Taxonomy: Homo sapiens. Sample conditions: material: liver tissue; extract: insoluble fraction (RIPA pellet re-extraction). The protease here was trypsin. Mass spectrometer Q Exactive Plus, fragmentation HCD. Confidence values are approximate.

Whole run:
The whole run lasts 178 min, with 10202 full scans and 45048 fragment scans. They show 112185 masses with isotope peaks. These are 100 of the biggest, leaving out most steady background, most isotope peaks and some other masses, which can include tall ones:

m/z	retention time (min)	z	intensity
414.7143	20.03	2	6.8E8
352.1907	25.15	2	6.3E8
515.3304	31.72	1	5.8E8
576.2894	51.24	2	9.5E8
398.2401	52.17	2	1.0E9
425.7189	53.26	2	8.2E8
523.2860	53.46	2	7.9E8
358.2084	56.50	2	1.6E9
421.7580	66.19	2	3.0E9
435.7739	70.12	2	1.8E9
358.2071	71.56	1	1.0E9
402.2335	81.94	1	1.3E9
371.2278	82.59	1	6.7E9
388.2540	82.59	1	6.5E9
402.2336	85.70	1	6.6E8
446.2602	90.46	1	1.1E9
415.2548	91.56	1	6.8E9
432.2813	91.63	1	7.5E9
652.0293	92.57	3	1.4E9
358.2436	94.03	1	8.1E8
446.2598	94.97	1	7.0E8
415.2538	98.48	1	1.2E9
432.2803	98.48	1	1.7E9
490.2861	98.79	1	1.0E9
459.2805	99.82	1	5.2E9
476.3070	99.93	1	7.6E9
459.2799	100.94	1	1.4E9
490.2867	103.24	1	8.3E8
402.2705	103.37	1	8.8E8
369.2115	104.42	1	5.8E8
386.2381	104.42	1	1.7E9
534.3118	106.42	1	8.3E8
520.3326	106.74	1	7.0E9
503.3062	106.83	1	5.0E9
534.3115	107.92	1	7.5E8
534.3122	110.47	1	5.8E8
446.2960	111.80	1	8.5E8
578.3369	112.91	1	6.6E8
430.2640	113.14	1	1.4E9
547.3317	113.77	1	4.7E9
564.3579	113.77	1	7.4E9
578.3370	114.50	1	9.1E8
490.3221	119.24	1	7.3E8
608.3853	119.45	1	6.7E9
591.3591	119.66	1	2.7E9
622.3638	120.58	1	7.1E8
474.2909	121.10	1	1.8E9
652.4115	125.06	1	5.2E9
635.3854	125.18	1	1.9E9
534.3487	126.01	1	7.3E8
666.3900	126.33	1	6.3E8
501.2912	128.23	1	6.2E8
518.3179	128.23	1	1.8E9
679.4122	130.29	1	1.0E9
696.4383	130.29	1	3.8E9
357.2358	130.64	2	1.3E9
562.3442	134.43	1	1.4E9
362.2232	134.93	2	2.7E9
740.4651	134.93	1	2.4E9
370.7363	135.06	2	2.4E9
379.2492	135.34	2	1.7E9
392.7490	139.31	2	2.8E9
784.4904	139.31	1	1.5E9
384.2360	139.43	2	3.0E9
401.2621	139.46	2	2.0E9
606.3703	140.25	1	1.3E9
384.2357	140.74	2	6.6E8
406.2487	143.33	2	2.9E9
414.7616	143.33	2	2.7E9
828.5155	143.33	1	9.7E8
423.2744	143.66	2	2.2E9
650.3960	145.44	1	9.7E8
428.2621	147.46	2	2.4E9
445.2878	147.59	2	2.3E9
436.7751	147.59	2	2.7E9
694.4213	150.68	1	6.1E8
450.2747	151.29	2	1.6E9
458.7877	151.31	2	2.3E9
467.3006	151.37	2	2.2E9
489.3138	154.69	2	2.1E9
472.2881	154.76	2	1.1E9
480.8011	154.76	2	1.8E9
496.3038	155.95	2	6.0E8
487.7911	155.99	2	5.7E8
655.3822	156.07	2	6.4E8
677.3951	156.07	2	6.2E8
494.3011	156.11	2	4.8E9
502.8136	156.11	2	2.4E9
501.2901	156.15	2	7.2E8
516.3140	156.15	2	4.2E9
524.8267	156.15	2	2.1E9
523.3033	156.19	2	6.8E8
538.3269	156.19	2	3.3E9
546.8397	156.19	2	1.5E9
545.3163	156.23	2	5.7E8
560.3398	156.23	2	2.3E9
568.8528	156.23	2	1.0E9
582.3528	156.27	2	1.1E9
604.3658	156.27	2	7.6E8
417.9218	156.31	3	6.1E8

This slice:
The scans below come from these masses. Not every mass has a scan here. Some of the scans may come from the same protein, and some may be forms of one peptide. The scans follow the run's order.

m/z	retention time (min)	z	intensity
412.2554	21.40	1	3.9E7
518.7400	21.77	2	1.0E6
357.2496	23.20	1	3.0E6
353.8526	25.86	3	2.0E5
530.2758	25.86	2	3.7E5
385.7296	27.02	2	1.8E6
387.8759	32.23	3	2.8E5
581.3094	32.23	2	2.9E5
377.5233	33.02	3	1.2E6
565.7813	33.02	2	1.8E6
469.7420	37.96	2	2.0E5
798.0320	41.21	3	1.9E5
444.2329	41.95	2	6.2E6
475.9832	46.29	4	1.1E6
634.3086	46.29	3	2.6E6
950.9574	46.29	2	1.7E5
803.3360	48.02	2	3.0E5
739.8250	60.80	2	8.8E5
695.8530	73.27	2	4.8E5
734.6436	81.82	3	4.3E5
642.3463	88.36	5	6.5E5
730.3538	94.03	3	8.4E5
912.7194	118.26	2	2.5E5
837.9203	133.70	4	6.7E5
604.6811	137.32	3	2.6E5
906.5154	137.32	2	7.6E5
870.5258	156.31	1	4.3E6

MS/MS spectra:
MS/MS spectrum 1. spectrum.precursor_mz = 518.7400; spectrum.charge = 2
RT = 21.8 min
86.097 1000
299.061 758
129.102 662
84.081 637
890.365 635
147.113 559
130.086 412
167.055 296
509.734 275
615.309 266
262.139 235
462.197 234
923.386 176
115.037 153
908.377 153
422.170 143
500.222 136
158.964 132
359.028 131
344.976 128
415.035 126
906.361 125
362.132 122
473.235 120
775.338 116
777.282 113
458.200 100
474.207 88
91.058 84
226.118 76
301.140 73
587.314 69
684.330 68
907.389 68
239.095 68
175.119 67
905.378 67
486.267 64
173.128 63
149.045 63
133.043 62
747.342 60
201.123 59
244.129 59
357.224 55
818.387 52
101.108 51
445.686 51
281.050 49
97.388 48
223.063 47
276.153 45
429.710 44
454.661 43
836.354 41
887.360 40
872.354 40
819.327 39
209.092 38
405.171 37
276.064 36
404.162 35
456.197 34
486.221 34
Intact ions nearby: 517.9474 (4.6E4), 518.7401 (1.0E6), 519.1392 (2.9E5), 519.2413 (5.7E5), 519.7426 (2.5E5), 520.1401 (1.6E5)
Peptide: ISREEC[+57.0215]DK
Conf.: 99%
From: 3-ketoacyl-CoA thiolase, mitochondrial (ACAA2, P42765)
Peak assignments:
86.10 immonium L/I
129.10 y1-H2O+
84.08 immonium K-NH3
890.37 b7+
147.11 y1+
130.09 y1-NH3+
509.73 prec-H2O++
615.31 b5+
262.14 y2+
462.20 y7++
923.39 y7+
422.17 y3+
906.36 y7-NH3+
775.34 b6+
587.31 a5+
905.38 y7-H2O+
486.27 b4+
173.13 a2+
133.04 immonium C(cam)
747.34 a6+
201.12 b2+
244.13 y2-H2O+
357.22 b3+
101.11 immonium K
445.69 b7++
836.35 y6+
872.35 b7-H2O+
819.33 y6-NH3+
276.06 internal-C[+57.0215]D
404.16 y3-H2O+

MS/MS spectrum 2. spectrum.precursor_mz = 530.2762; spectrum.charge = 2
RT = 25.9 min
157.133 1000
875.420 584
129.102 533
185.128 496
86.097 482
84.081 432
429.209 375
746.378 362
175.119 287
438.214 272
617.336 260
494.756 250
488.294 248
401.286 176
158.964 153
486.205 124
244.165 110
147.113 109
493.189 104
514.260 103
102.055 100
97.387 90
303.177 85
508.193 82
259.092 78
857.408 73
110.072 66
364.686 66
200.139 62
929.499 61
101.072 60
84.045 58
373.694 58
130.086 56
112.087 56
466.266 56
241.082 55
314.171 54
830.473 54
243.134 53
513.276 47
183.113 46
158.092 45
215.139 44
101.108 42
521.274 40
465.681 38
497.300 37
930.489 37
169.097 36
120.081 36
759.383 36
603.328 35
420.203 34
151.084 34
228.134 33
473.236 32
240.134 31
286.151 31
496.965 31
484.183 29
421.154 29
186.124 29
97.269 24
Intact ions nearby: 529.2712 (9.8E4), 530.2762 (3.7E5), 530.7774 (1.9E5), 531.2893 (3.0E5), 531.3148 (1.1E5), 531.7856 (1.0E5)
Peptide: ALEEEGKQR
Conf.: 99%
From: Cingulin (CGN, Q9P2M7)
Peak assignments:
157.13 a2+
875.42 y7+
185.13 b2+
86.10 immonium L/I
84.08 immonium K-NH3
429.21 y7-H2O++
746.38 y6+
175.12 y1+
438.21 y7++
617.34 y5+
494.76 y8++
488.29 y4+
102.06 immonium E
303.18 y2+
259.09 internal-EE
857.41 y7-H2O+
364.69 y6-H2O++
101.07 immonium Q
84.05 immonium E-H2O
373.69 y6++
112.09 immonium R-NH3
241.08 internal-EE-H2O
314.17 b3+
243.13 internal-LE
158.09 y1-NH3+
215.14 internal-LE-CO
101.11 immonium K
521.27 prec-H2O++
286.15 y2-NH3+
186.12 internal-GK

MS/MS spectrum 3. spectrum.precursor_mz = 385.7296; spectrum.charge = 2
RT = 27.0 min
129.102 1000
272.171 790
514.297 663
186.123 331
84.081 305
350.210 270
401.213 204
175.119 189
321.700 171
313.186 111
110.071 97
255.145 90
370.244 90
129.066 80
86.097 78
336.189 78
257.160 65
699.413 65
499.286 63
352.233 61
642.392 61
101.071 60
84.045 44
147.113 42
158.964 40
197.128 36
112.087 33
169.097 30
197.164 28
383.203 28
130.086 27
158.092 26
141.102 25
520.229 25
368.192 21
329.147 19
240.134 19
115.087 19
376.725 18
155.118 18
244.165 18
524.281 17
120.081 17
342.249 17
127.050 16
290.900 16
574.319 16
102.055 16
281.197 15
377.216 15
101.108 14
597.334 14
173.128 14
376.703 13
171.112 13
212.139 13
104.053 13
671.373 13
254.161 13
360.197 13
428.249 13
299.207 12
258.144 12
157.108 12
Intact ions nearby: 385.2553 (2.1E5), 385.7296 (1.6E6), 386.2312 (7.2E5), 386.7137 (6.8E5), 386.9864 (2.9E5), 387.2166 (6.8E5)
Peptide: AGKLEPR
Conf.: 99%
From: Myosin-14 (MYH14, Q7Z406)
Peak assignments:
272.17 y2+
514.30 y4+
186.12 internal-GK
84.08 immonium K-NH3
350.21 y6++
401.21 y3+
175.12 y1+
321.70 y5++
313.19 y5-NH3++
255.15 y2-NH3+
370.24 b4+
129.07 b2+
86.10 immonium L/I
257.16 b3+
699.41 y6+
499.29 b5+
352.23 b4-H2O+
642.39 y5+
101.07 a2+
84.05 immonium E-H2O
112.09 immonium R-NH3
383.20 y3-H2O+
158.09 y1-NH3+
240.13 b3-NH3+
376.73 prec-H2O++
342.25 a4+
102.06 immonium E
377.22 prec-NH3++
101.11 immonium K
254.16 y2-H2O+
428.25 internal-GKLE
299.21 internal-GKL
157.11 y1-H2O+

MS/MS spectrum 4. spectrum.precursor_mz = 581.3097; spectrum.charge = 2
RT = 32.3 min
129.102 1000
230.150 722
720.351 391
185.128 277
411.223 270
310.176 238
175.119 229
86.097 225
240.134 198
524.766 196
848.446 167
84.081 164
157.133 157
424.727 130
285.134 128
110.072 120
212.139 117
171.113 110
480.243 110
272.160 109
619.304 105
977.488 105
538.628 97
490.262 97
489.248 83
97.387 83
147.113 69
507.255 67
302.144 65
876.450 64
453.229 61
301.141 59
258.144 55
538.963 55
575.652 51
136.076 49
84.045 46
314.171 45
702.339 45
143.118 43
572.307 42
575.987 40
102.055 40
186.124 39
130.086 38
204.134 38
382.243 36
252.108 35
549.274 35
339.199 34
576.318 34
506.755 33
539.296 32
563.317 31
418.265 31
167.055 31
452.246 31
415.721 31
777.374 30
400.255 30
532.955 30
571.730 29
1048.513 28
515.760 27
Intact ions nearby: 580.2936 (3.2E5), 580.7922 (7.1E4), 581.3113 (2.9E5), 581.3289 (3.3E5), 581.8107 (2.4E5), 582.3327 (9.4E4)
Peptide: LAEKTETVDR
Conf.: 99%
From: Myosin-14 (MYH14, Q7Z406)
Peak assignments:
720.35 y6+
185.13 b2+
175.12 y1+
86.10 immonium L/I
524.77 y9++
848.45 y7+
84.08 immonium K-NH3
157.13 a2+
424.73 y7++
480.24 y8-H2O++
272.16 b5++
619.30 y5+
977.49 y8+
490.26 y4+
489.25 y8++
84.05 immonium E-H2O
314.17 b3+
702.34 y6-H2O+
572.31 prec-H2O++
102.06 immonium E
415.72 y7-H2O++
515.76 y9-H2O++

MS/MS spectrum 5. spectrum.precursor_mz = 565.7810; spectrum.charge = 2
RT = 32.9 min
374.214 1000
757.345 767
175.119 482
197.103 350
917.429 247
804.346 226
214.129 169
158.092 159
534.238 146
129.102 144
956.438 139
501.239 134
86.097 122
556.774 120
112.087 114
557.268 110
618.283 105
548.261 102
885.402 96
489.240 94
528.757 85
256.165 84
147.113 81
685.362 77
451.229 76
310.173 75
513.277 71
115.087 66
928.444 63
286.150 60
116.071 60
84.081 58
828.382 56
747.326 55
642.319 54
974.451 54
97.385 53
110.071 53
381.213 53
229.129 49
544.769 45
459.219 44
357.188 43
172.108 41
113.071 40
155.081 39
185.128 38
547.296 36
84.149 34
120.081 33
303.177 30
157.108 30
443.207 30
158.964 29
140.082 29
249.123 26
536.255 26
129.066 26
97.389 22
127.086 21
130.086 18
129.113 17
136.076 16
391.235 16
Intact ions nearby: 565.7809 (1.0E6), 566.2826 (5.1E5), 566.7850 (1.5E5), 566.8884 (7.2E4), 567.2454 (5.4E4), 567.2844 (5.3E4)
Peptide: GRLGEEDAGAR
Conf.: 99%
From: Myosin-14 (MYH14, Q7Z406)
Peak assignments:
374.21 y4+
757.35 b7+
175.12 y1+
197.10 b2-NH3+
917.43 y9+
804.35 y8+
214.13 b2+
158.09 y1-NH3+
956.44 b10+
86.10 immonium L/I
556.77 prec-H2O++
112.09 immonium R-NH3
557.27 prec-NH3++
618.28 y6+
885.40 b9+
489.24 y5+
528.76 y10-NH3++
513.28 b5+
928.44 a10+
286.15 y3-NH3+
828.38 b8+
747.33 y7+
642.32 b6+
229.13 y2-NH3+
459.22 y9++
357.19 y4-NH3+
303.18 y3+
157.11 y1-H2O+
443.21 b9++
129.07 internal-AG
129.11 immonium R

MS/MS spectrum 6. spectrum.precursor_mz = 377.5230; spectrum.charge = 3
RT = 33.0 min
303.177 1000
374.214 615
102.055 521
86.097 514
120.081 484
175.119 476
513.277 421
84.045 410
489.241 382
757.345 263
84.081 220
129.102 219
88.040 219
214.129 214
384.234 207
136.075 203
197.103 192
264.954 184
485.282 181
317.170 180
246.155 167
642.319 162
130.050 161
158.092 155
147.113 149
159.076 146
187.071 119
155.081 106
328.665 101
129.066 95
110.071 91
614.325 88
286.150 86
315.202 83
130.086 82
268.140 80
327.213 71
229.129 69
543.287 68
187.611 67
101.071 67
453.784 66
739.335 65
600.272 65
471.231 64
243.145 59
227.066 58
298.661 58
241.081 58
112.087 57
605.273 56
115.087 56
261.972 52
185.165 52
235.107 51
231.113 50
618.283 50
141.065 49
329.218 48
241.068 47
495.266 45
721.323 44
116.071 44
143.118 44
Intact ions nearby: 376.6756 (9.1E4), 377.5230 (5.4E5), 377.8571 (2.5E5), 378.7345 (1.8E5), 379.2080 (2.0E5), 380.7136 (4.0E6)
Same neutral mass as scan 5, at another charge and at about the same time. The peaks in common include scan 5's b5+, b6+, b7+, y1+, y3+, y4+, y5+ and y6+.
Peptide: GRLGEEDAGAR
Conf.: 99%
From: Myosin-14 (MYH14, Q7Z406)
Peak assignments:
303.18 y3+
374.21 y4+
102.06 immonium E
86.10 immonium L/I
175.12 y1+
513.28 b5+
84.05 immonium E-H2O
489.24 y5+
757.35 b7+
88.04 immonium D
214.13 b2+
384.23 b4+
197.10 b2-NH3+
485.28 a5+
246.16 y2+
642.32 b6+
158.09 y1-NH3+
159.08 internal-GE-CO
187.07 internal-GE
129.07 internal-AG
614.33 a6+
286.15 y3-NH3+
327.21 b3+
229.13 y2-NH3+
187.61 y4++
101.07 internal-AG-CO
739.34 b7-H2O+
600.27 y6-H2O+
471.23 y5-H2O+
112.09 immonium R-NH3
618.28 y6+
495.27 b5-H2O+

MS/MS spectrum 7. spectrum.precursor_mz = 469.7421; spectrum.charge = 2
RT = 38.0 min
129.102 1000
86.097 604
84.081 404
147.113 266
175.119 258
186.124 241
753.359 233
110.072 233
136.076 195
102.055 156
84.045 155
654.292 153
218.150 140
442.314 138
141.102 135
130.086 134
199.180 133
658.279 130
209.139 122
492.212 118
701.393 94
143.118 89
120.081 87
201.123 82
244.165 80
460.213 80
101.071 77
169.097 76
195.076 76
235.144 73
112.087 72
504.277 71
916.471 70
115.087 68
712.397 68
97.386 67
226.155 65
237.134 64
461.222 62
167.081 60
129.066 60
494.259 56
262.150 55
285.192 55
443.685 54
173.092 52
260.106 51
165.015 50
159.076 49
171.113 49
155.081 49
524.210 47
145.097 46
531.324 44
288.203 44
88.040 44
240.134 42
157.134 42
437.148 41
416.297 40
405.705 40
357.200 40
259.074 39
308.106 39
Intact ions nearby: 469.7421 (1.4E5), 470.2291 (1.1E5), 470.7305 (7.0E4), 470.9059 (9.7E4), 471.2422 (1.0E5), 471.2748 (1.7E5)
Peptide: GKVC[+57.0215]FEAK
Conf.: 99%
From: Heterogeneous nuclear ribonucleoprotein U-like protein 2 (HNRNPUL2, Q1KMD3)
Peak assignments:
129.10 y1-H2O+
84.08 immonium K-NH3
147.11 y1+
186.12 b2+
753.36 y6+
102.06 immonium E
84.05 immonium E-H2O
654.29 y5+
218.15 y2+
130.09 y1-NH3+
120.08 immonium F
201.12 y2-NH3+
169.10 b2-NH3+
494.26 y4+
285.19 b3+
437.15 internal-C[+57.0215]FE

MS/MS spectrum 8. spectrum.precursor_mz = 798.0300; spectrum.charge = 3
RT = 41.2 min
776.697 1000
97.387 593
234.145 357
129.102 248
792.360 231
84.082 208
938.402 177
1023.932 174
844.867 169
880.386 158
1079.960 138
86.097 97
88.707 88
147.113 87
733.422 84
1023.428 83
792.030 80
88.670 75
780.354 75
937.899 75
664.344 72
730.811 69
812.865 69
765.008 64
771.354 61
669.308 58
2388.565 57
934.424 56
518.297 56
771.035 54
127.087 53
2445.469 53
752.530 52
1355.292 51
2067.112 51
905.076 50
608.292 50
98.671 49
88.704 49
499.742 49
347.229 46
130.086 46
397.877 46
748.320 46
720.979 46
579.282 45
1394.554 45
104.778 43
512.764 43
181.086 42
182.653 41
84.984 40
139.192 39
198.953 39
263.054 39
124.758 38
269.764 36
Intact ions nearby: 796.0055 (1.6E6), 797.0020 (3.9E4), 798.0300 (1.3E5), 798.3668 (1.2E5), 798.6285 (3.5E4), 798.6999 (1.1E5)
Peptide: RQAQQDRDEM[+15.9949]ADEVAN[+0.9840]GNLSK
Conf.: 90%
From: Myosin-14 (MYH14, Q7Z406)
Peak assignments:
776.70 prec-CH4SO+++
234.15 y2+
129.10 y1-H2O+
792.36 prec-NH3+++
84.08 immonium K-NH3
1023.93 b18++ 13C
844.87 b14++
880.39 b15++
86.10 immonium L/I
147.11 y1+
1023.43 b18++
792.03 prec-H2O+++
937.90 b16++
730.81 b12++
518.30 y5+
499.74 b8++
347.23 y3+
130.09 y1-NH3+

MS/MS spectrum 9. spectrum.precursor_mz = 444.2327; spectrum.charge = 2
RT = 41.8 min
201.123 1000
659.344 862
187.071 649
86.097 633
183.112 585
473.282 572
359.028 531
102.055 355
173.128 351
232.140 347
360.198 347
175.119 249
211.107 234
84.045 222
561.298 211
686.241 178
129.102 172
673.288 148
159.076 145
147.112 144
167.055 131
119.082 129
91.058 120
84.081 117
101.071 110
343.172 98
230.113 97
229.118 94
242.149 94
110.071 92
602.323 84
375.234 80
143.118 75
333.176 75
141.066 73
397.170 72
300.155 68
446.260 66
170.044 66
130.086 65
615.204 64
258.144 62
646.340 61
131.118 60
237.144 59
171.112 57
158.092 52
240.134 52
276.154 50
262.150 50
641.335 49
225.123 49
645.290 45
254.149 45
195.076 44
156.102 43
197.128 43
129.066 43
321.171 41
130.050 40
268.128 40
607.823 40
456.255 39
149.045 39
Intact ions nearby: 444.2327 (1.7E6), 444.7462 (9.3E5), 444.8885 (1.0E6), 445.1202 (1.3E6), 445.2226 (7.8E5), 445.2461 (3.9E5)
Peptide: EVGELQGR
Conf.: 99%
From: Myosin-14 (MYH14, Q7Z406)
Peak assignments:
201.12 a2+
659.34 y6+
187.07 internal-GE
86.10 immonium L/I
473.28 y4+
102.06 a1+
232.14 y2+
360.20 y3+
175.12 y1+
211.11 b2-H2O+
84.05 immonium E-H2O
159.08 internal-GE-CO
101.07 immonium Q
343.17 y3-NH3+
229.12 b2+
242.15 internal-LQ
602.32 y5+
397.17 b4-H2O+
300.16 internal-GEL
258.14 a3+
237.14 y4++
158.09 y1-NH3+
641.34 y6-H2O+
321.17 y6-H2O++
268.13 b3-H2O+
456.26 y4-NH3+

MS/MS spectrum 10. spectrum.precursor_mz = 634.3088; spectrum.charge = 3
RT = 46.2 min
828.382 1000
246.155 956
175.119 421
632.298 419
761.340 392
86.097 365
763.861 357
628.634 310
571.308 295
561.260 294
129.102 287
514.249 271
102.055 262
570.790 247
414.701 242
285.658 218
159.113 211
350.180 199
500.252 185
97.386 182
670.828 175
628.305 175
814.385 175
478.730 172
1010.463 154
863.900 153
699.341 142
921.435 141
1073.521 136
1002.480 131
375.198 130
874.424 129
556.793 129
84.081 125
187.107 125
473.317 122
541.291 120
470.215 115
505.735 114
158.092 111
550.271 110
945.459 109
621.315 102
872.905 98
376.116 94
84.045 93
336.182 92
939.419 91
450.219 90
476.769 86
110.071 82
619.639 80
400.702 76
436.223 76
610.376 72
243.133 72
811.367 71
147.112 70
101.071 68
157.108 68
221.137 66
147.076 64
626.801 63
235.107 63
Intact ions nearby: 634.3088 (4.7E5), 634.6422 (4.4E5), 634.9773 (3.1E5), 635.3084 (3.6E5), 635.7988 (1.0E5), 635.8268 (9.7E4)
Peptide: RRQEEEAGALEAGEEAR
Conf.: 99%
From: Myosin-14 (MYH14, Q7Z406)
Peak assignments:
246.16 y2+
175.12 y1+
632.30 y6+
761.34 y7+
86.10 immonium L/I
763.86 b14++
628.63 prec-NH3+++
561.26 y5+
514.25 b9++
102.06 immonium E
570.79 b10++
414.70 b6++
285.66 b4++
350.18 b5++
670.83 b12++
628.31 prec-H2O+++
478.73 b8++
1010.46 b9-NH3+
863.90 b16++
1073.52 y11+
1002.48 y10+
375.20 y3+
874.42 y8+
470.22 b8-NH3++
505.74 b9-NH3++
158.09 y1-NH3+
945.46 y9+
872.91 y16++
84.05 immonium E-H2O
939.42 b8-NH3+
450.22 b7++
243.13 internal-LE
811.37 b6-NH3+
101.07 immonium Q
157.11 b2++
221.14 b3++
626.80 b11-NH3++

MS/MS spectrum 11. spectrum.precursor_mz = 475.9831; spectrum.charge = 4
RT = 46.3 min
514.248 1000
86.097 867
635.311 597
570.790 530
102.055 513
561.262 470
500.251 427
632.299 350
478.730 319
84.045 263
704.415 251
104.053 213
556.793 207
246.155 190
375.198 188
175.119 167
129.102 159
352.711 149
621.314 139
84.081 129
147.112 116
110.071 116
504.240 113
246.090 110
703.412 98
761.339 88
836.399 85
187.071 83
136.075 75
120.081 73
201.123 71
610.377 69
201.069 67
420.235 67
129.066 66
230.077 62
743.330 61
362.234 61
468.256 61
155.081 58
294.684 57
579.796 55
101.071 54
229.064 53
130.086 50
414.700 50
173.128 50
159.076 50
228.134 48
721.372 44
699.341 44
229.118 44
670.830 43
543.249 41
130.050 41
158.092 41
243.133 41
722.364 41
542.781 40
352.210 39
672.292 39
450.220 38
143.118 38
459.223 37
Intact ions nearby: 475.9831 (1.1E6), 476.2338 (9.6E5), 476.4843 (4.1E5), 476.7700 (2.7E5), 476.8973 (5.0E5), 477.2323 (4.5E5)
The same neutral mass as scan 10, in a different charge state and at about the same time. Shared peaks include that scan's b10++, b12++, y1+, y2+, y3+, y5+, y6+ and y7+.
Peptide: RRQEEEAGALEAGEEAR
Conf.: 99%
From: Myosin-14 (MYH14, Q7Z406)
Peak assignments:
514.25 b9++
86.10 immonium L/I
635.31 b11++
570.79 b10++
102.06 immonium E
561.26 y5+
632.30 y6+
478.73 b8++
84.05 immonium E-H2O
246.16 y2+
375.20 y3+
175.12 y1+
504.24 y4+
761.34 y7+
187.07 internal-GE
129.07 internal-AG
743.33 y7-H2O+
101.07 immonium Q
414.70 b6++
159.08 internal-GE-CO
670.83 b12++
543.25 y5-H2O+
158.09 y1-NH3+
243.13 internal-LE
450.22 b7++

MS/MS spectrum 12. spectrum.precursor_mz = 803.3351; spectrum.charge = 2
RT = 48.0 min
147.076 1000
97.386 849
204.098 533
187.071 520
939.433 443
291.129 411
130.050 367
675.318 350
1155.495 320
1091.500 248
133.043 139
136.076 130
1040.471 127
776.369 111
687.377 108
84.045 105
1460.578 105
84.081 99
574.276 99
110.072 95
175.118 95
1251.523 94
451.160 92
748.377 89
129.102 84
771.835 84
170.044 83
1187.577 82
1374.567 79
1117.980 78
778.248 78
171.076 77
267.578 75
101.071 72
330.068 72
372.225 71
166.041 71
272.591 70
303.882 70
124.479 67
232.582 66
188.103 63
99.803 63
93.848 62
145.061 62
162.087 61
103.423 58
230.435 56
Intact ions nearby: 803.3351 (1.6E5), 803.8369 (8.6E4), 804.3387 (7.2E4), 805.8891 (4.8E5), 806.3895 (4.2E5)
Peptide: RGNM[+15.9949]VTTYTDC[+57.0215]SGQ
Conf.: 99%
From: DnaJ homolog subfamily B member 9 (DNAJB9, Q9UBS3)
Peak assignments:
147.08 y1+
204.10 y2+
187.07 y2-NH3+
939.43 b8+
291.13 y3+
130.05 y1-NH3+
675.32 b6+
133.04 immonium C(cam)
136.08 immonium Y
1040.47 b9+
776.37 b7+
84.05 immonium Q-NH3
574.28 b5+
451.16 y4+
748.38 a7+
101.07 immonium Q
145.06 internal-SG

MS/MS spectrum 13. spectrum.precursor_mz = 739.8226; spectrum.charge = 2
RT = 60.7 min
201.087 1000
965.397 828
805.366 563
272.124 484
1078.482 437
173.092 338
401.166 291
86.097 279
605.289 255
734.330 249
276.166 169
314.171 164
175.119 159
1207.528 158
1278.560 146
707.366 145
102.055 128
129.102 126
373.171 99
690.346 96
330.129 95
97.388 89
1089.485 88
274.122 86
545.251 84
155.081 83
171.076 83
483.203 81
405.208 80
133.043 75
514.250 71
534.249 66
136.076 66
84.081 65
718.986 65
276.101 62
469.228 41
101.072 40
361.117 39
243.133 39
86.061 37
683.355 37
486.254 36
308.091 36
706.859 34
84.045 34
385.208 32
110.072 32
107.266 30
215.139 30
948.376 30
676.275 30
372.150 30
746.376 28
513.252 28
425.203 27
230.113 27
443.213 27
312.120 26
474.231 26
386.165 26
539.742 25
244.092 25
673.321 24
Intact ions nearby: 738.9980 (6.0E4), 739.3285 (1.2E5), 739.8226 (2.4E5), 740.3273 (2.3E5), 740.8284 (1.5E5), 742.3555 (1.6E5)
Peptide: AEAELC[+57.0215]AEAEETR
Conf.: 99%
From: Myosin-14 (MYH14, Q7Z406)
Peak assignments:
201.09 b2+
965.40 y8+
805.37 y7+
272.12 b3+
1078.48 y9+
173.09 a2+
401.17 b4+
86.10 immonium L/I
605.29 y5+
734.33 y6+
276.17 y2+
314.17 internal-AEL
175.12 y1+
1207.53 y10+
1278.56 y11+
102.06 immonium E
373.17 a4+
330.13 internal-EAE
274.12 internal-LC[+57.0215]
483.20 y8++
405.21 y3+
133.04 immonium C(cam)
514.25 b5+
534.25 y4+
361.12 internal-C[+57.0215]AE
243.13 internal-EL
486.25 a5+
84.05 immonium E-H2O
215.14 internal-EL-CO
948.38 y8-NH3+
443.21 internal-EAEL
312.12 internal-EAE-H2O
539.74 y9++

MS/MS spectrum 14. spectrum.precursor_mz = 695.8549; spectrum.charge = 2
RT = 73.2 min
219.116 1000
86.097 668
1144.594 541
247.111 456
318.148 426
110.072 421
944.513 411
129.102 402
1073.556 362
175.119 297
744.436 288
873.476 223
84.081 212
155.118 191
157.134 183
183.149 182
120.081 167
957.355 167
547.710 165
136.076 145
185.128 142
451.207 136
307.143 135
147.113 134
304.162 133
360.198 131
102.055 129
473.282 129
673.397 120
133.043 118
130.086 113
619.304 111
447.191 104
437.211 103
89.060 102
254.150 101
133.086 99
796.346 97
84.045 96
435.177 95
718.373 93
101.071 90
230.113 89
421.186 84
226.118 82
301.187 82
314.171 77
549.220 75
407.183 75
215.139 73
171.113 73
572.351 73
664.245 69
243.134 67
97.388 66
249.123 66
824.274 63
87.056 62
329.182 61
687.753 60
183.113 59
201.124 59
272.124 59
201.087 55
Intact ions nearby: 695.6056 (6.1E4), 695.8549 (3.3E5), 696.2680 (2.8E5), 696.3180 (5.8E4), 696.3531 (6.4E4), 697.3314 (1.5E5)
Peptide: M[+15.9949]VAEAEATVLGQR
Conf.: 99%
From: Cingulin (CGN, Q9P2M7)
Peak assignments:
219.12 a2+
86.10 immonium L/I
1144.59 y11+
247.11 b2+
318.15 b3+
944.51 y9+
1073.56 y10+
175.12 y1+
744.44 y7+
873.48 y8+
360.20 y3+
102.06 immonium E
473.28 y4+
673.40 y6+
447.19 b4+
254.15 b3-CH4SO+
84.05 immonium E-H2O
101.07 immonium Q
171.11 internal-VA
572.35 y5+
183.11 b2-CH4SO+
201.12 internal-TV
272.12 internal-AEA
201.09 internal-AE

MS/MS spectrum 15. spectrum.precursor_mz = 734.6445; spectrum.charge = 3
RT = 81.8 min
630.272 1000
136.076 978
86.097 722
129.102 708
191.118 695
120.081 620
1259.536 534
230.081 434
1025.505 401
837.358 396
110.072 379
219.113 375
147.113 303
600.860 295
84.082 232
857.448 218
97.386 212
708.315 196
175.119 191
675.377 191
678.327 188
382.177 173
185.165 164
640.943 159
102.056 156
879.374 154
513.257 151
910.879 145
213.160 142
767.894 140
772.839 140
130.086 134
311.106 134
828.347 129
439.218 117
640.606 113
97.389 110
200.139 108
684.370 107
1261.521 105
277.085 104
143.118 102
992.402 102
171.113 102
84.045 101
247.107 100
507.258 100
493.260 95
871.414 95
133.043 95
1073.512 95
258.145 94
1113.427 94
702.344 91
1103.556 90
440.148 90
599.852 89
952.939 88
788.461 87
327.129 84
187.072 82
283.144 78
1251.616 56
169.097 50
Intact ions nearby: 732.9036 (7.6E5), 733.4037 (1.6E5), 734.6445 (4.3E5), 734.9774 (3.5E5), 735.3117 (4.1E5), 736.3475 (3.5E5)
Peptide: AFYM[+15.9949]EEGVPYC[+57.0215]ERDYEK
Conf.: 99%
From: PDZ and LIM domain protein 7 (PDLIM7, Q9NR12)
Peak assignments:
630.27 y9++
136.08 immonium Y
129.10 y1-H2O+
191.12 a2+
120.08 immonium F
1259.54 y9+
837.36 y13++
219.11 b2+
147.11 y1+
84.08 immonium K-NH3
708.32 y11++
382.18 b3+
102.06 immonium E
910.88 y14++
772.84 y12++
130.09 y1-NH3+
311.11 internal-YM[+15.9949]
828.35 y13-H2O++
439.22 y3+
277.09 internal-M[+15.9949]E
992.40 y15++
84.05 immonium E-H2O
133.04 immonium C(cam)
258.15 y2-H2O+
440.15 internal-YM[+15.9949]E
187.07 internal-EG

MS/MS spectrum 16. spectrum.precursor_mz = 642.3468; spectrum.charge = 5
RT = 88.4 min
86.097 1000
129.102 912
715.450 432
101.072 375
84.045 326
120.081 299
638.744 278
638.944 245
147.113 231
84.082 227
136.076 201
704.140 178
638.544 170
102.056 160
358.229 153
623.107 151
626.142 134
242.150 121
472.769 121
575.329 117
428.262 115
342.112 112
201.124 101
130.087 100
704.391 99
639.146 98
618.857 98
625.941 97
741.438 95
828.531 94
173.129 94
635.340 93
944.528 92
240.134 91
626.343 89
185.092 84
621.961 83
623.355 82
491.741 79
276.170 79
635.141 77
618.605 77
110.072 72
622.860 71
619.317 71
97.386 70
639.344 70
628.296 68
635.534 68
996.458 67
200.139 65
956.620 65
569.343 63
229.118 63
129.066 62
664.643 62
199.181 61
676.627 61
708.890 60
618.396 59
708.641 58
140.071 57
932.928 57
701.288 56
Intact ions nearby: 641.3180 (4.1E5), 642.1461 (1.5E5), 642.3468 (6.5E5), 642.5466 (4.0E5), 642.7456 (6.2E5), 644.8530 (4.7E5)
Peptide: QTM[+15.9949]QVDEHARPQTTLEQLQKLPPVFKK isolated at M+1
Conf.: 55%
From: 3-ketoacyl-CoA thiolase, mitochondrial (ACAA2, P42765), if the peptide is right
Peak assignments:
86.10 immonium L/I
129.10 y1-H2O+
715.45 y6+
101.07 a1+
84.05 immonium E-H2O
120.08 immonium F
638.74 prec-NH3^5
638.94 prec-NH3^5 13C
147.11 y1+
84.08 immonium K-NH3
638.54 prec-H2O^5
102.06 immonium E
358.23 y6++
130.09 y1-NH3+
639.15 prec-NH3^5 13C2
741.44 y19+++
828.53 y7+
110.07 immonium H
639.34 prec-NH3^5 13C3
996.46 b17-H2O++
956.62 y8+
569.34 internal-PPVFK
618.40 y5+
932.93 b16-NH3++
701.29 b6-H2O+

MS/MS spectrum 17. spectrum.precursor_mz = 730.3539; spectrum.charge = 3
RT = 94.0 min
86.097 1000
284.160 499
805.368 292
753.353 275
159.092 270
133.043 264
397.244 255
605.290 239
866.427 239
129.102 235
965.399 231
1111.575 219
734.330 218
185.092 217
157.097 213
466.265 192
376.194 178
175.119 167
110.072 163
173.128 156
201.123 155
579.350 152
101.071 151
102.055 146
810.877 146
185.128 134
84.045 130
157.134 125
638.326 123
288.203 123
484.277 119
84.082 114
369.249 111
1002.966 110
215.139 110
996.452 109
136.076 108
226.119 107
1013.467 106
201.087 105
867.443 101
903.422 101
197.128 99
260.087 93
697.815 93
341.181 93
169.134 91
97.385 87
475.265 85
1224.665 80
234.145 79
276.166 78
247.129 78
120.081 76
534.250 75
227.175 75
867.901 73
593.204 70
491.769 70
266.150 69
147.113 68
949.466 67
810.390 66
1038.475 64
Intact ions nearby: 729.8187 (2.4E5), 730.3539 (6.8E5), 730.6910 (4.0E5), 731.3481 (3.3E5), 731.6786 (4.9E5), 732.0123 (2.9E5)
Against scan 13, this peptide measures about 710.41 Da heavier. Recurring here: scan 13's y1+, y2+, y4+, y5+, y6+, y7+ and y8+. Shifted by that mass: that scan's b4+ to 1111.58 (b10+ here), b5+ to 1224.67 (b11+ here).
Peptide: LAEQLRAEAELC[+57.0215]AEAEETR
Conf.: 99%
From: Myosin-14 (MYH14, Q7Z406)
Peak assignments:
86.10 immonium L/I
805.37 y7+
133.04 immonium C(cam)
605.29 y5+
965.40 y8+
1111.58 b10+
734.33 y6+
175.12 y1+
101.07 immonium Q
102.06 immonium E
185.13 b2+
84.05 immonium E-H2O
157.13 a2+
1002.97 y17++
1224.67 b11+
276.17 y2+
534.25 y4+
491.77 b9++

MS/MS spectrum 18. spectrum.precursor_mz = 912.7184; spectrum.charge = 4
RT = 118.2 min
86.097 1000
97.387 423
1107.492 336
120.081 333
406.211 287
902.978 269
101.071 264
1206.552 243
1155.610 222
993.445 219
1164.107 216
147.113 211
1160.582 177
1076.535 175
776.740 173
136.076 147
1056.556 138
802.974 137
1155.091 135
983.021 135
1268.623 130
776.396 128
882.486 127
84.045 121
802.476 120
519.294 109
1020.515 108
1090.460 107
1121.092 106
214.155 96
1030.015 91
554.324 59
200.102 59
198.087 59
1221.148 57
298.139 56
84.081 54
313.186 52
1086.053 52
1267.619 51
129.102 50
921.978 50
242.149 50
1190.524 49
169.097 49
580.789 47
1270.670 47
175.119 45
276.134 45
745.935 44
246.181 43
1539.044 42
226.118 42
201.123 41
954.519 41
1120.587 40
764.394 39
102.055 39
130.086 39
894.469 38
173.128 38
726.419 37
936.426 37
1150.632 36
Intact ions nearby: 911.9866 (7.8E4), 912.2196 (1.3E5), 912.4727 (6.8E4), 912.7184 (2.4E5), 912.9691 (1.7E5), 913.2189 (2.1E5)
Peptide: VGIPKETPALTINRLC[+57.0215]GSGFQSIVNGC[+57.0215]QEIC[+57.0215]VK isolated at M+2
Conf.: 65%
Next best: VGIPKETPALTINRLC[+57.0215]GSGFQ[+0.9840]SIVNGC[+57.0215]QEIC[+57.0215]VK isolated at M+1 (30%)
Deamidation and a 13C precursor both add about 1 Da.
From: 3-ketoacyl-CoA thiolase, mitochondrial (ACAA2, P42765)
Peak assignments under the best match:
86.10 immonium L/I
1107.49 y9+
120.08 immonium F
406.21 y3+
101.07 immonium Q
1206.55 y10+
1155.61 b22-NH3++
993.45 y8+
1164.11 b22++
147.11 y1+
1056.56 b20++
802.97 b15++ 13C
1155.09 b22-H2O++
983.02 b19++
776.40 y6+
882.49 b16++
84.05 immonium E-H2O
802.48 b15++
519.29 y4+
1090.46 y9-NH3+
1121.09 b21++ 13C
554.32 b11++
84.08 immonium K-NH3
129.10 a2+
169.10 internal-PA
276.13 internal-FQ
745.94 b14++
246.18 y2+
201.12 internal-SI
954.52 b18++
1120.59 b21++
102.06 immonium E
130.09 y1-NH3+
173.13 internal-SI-CO
936.43 y7+

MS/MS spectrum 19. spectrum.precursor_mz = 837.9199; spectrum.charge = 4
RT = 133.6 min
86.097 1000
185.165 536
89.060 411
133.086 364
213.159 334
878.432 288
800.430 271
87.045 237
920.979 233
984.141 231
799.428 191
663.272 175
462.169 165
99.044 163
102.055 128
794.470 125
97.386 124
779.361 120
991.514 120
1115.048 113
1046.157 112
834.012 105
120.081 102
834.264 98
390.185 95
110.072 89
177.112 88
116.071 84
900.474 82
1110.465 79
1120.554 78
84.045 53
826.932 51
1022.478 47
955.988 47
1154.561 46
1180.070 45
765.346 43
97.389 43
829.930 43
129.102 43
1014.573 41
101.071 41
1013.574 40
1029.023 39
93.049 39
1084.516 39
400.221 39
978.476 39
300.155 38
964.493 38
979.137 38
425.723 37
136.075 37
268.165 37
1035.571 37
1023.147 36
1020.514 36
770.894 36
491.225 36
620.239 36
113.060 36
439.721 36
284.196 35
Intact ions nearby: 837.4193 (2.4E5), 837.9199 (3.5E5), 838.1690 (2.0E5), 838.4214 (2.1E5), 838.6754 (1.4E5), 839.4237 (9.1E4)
Peptide: not identified

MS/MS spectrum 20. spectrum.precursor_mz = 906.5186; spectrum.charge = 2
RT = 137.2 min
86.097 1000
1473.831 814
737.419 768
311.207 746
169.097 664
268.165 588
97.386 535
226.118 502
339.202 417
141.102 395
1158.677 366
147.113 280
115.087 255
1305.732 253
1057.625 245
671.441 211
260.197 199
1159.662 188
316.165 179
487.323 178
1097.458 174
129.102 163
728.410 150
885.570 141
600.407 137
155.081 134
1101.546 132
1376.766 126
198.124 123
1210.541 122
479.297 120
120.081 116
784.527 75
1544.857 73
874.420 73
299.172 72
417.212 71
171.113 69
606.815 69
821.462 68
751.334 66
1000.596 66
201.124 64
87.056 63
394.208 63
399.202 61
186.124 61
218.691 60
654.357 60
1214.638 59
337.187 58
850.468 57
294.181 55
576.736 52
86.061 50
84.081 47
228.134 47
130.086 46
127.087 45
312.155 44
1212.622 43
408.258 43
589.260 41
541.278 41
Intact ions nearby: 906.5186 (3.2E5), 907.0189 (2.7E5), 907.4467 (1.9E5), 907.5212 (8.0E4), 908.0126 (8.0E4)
Peptide: IGPAPAFTGDTIALNIIK
Conf.: 99%
From: Fibulin-2 (FBLN2, P98095)
Peak assignments:
86.10 immonium L/I
1473.83 y14+
737.42 y14++
311.21 a4+
169.10 internal-PA
268.17 b3+
226.12 internal-GPA
339.20 b4+
141.10 internal-PA-CO
1158.68 y11+
147.11 y1+
1305.73 y12+
1057.63 y10+
671.44 y6+
260.20 y2+
316.17 internal-PAF
487.32 y4+
129.10 y1-H2O+
728.41 y14-H2O++
885.57 y8+
600.41 y5+
155.08 internal-GP
1376.77 y13+
120.08 immonium F
784.53 y7+
1544.86 y15+
299.17 internal-ALN
417.21 internal-PAFT
171.11 b2+
821.46 y16++
1000.60 y9+
87.06 immonium N
654.36 b7+
337.19 internal-PAPA
84.08 immonium K-NH3
228.13 internal-LN
130.09 y1-NH3+
127.09 internal-GP-CO
1212.62 b13+
589.26 internal-PAFTGD

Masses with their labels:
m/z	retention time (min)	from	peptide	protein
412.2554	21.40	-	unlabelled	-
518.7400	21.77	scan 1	ISREEC[+57.0215]DK	ACAA2
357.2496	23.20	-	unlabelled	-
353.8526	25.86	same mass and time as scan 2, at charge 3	ALEEEGKQR	CGN
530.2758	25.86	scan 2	ALEEEGKQR	CGN
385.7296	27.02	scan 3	AGKLEPR	MYH14
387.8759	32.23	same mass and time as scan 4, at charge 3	LAEKTETVDR	MYH14
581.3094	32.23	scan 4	LAEKTETVDR	MYH14
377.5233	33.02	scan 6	GRLGEEDAGAR	MYH14
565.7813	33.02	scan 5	GRLGEEDAGAR	MYH14
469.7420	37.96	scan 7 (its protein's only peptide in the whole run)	GKVC[+57.0215]FEAK	HNRNPUL2 (rests on one peptide)
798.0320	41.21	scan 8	RQAQQDRDEM[+15.9949]ADEVAN[+0.9840]GNLSK	MYH14
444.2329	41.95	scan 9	EVGELQGR	MYH14
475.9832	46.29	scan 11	RRQEEEAGALEAGEEAR	MYH14
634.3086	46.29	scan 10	RRQEEEAGALEAGEEAR	MYH14
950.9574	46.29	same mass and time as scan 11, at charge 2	RRQEEEAGALEAGEEAR	MYH14
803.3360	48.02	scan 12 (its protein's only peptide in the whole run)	RGNM[+15.9949]VTTYTDC[+57.0215]SGQ	DNAJB9 (rests on one peptide)
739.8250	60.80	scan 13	AEAELC[+57.0215]AEAEETR	MYH14
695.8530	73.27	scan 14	M[+15.9949]VAEAEATVLGQR	CGN
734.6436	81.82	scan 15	AFYM[+15.9949]EEGVPYC[+57.0215]ERDYEK	PDLIM7
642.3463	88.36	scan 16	QTM[+15.9949]QVDEHARPQTTLEQLQKLPPVFKK isolated at M+1 (uncertain)	ACAA2, if the peptide is right
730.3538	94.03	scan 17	LAEQLRAEAELC[+57.0215]AEAEETR	MYH14
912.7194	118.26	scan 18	VGIPKETPALTINRLC[+57.0215]GSGFQSIVNGC[+57.0215]QEIC[+57.0215]VK isolated at M+2 (uncertain)	ACAA2
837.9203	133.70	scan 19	unlabelled	-
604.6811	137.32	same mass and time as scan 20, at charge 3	IGPAPAFTGDTIALNIIK	FBLN2
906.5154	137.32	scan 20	IGPAPAFTGDTIALNIIK	FBLN2
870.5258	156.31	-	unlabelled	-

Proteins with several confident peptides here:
- Scans 1 and 18: 2 peptides of 3-ketoacyl-CoA thiolase, mitochondrial (ACAA2, P42765). These scans cover residues 77-109 and 174-181 of its 397 residues. Scan 16 may belong here too.
- Scans 2 and 14: 2 peptides of Cingulin (CGN, Q9P2M7). These scans cover residues 705-717 and 822-830 of its 1203 residues.
- Scans 3, 4, 5, 6, 8, 9, 10, 11, 13 and 17: 8 peptides of Myosin-14 (MYH14, Q7Z406). These scans cover residues 704-710, 891-898, 909-927, 1395-1411, 1425-1434, 1721-1741 and 1816-1826 of its 1995 residues.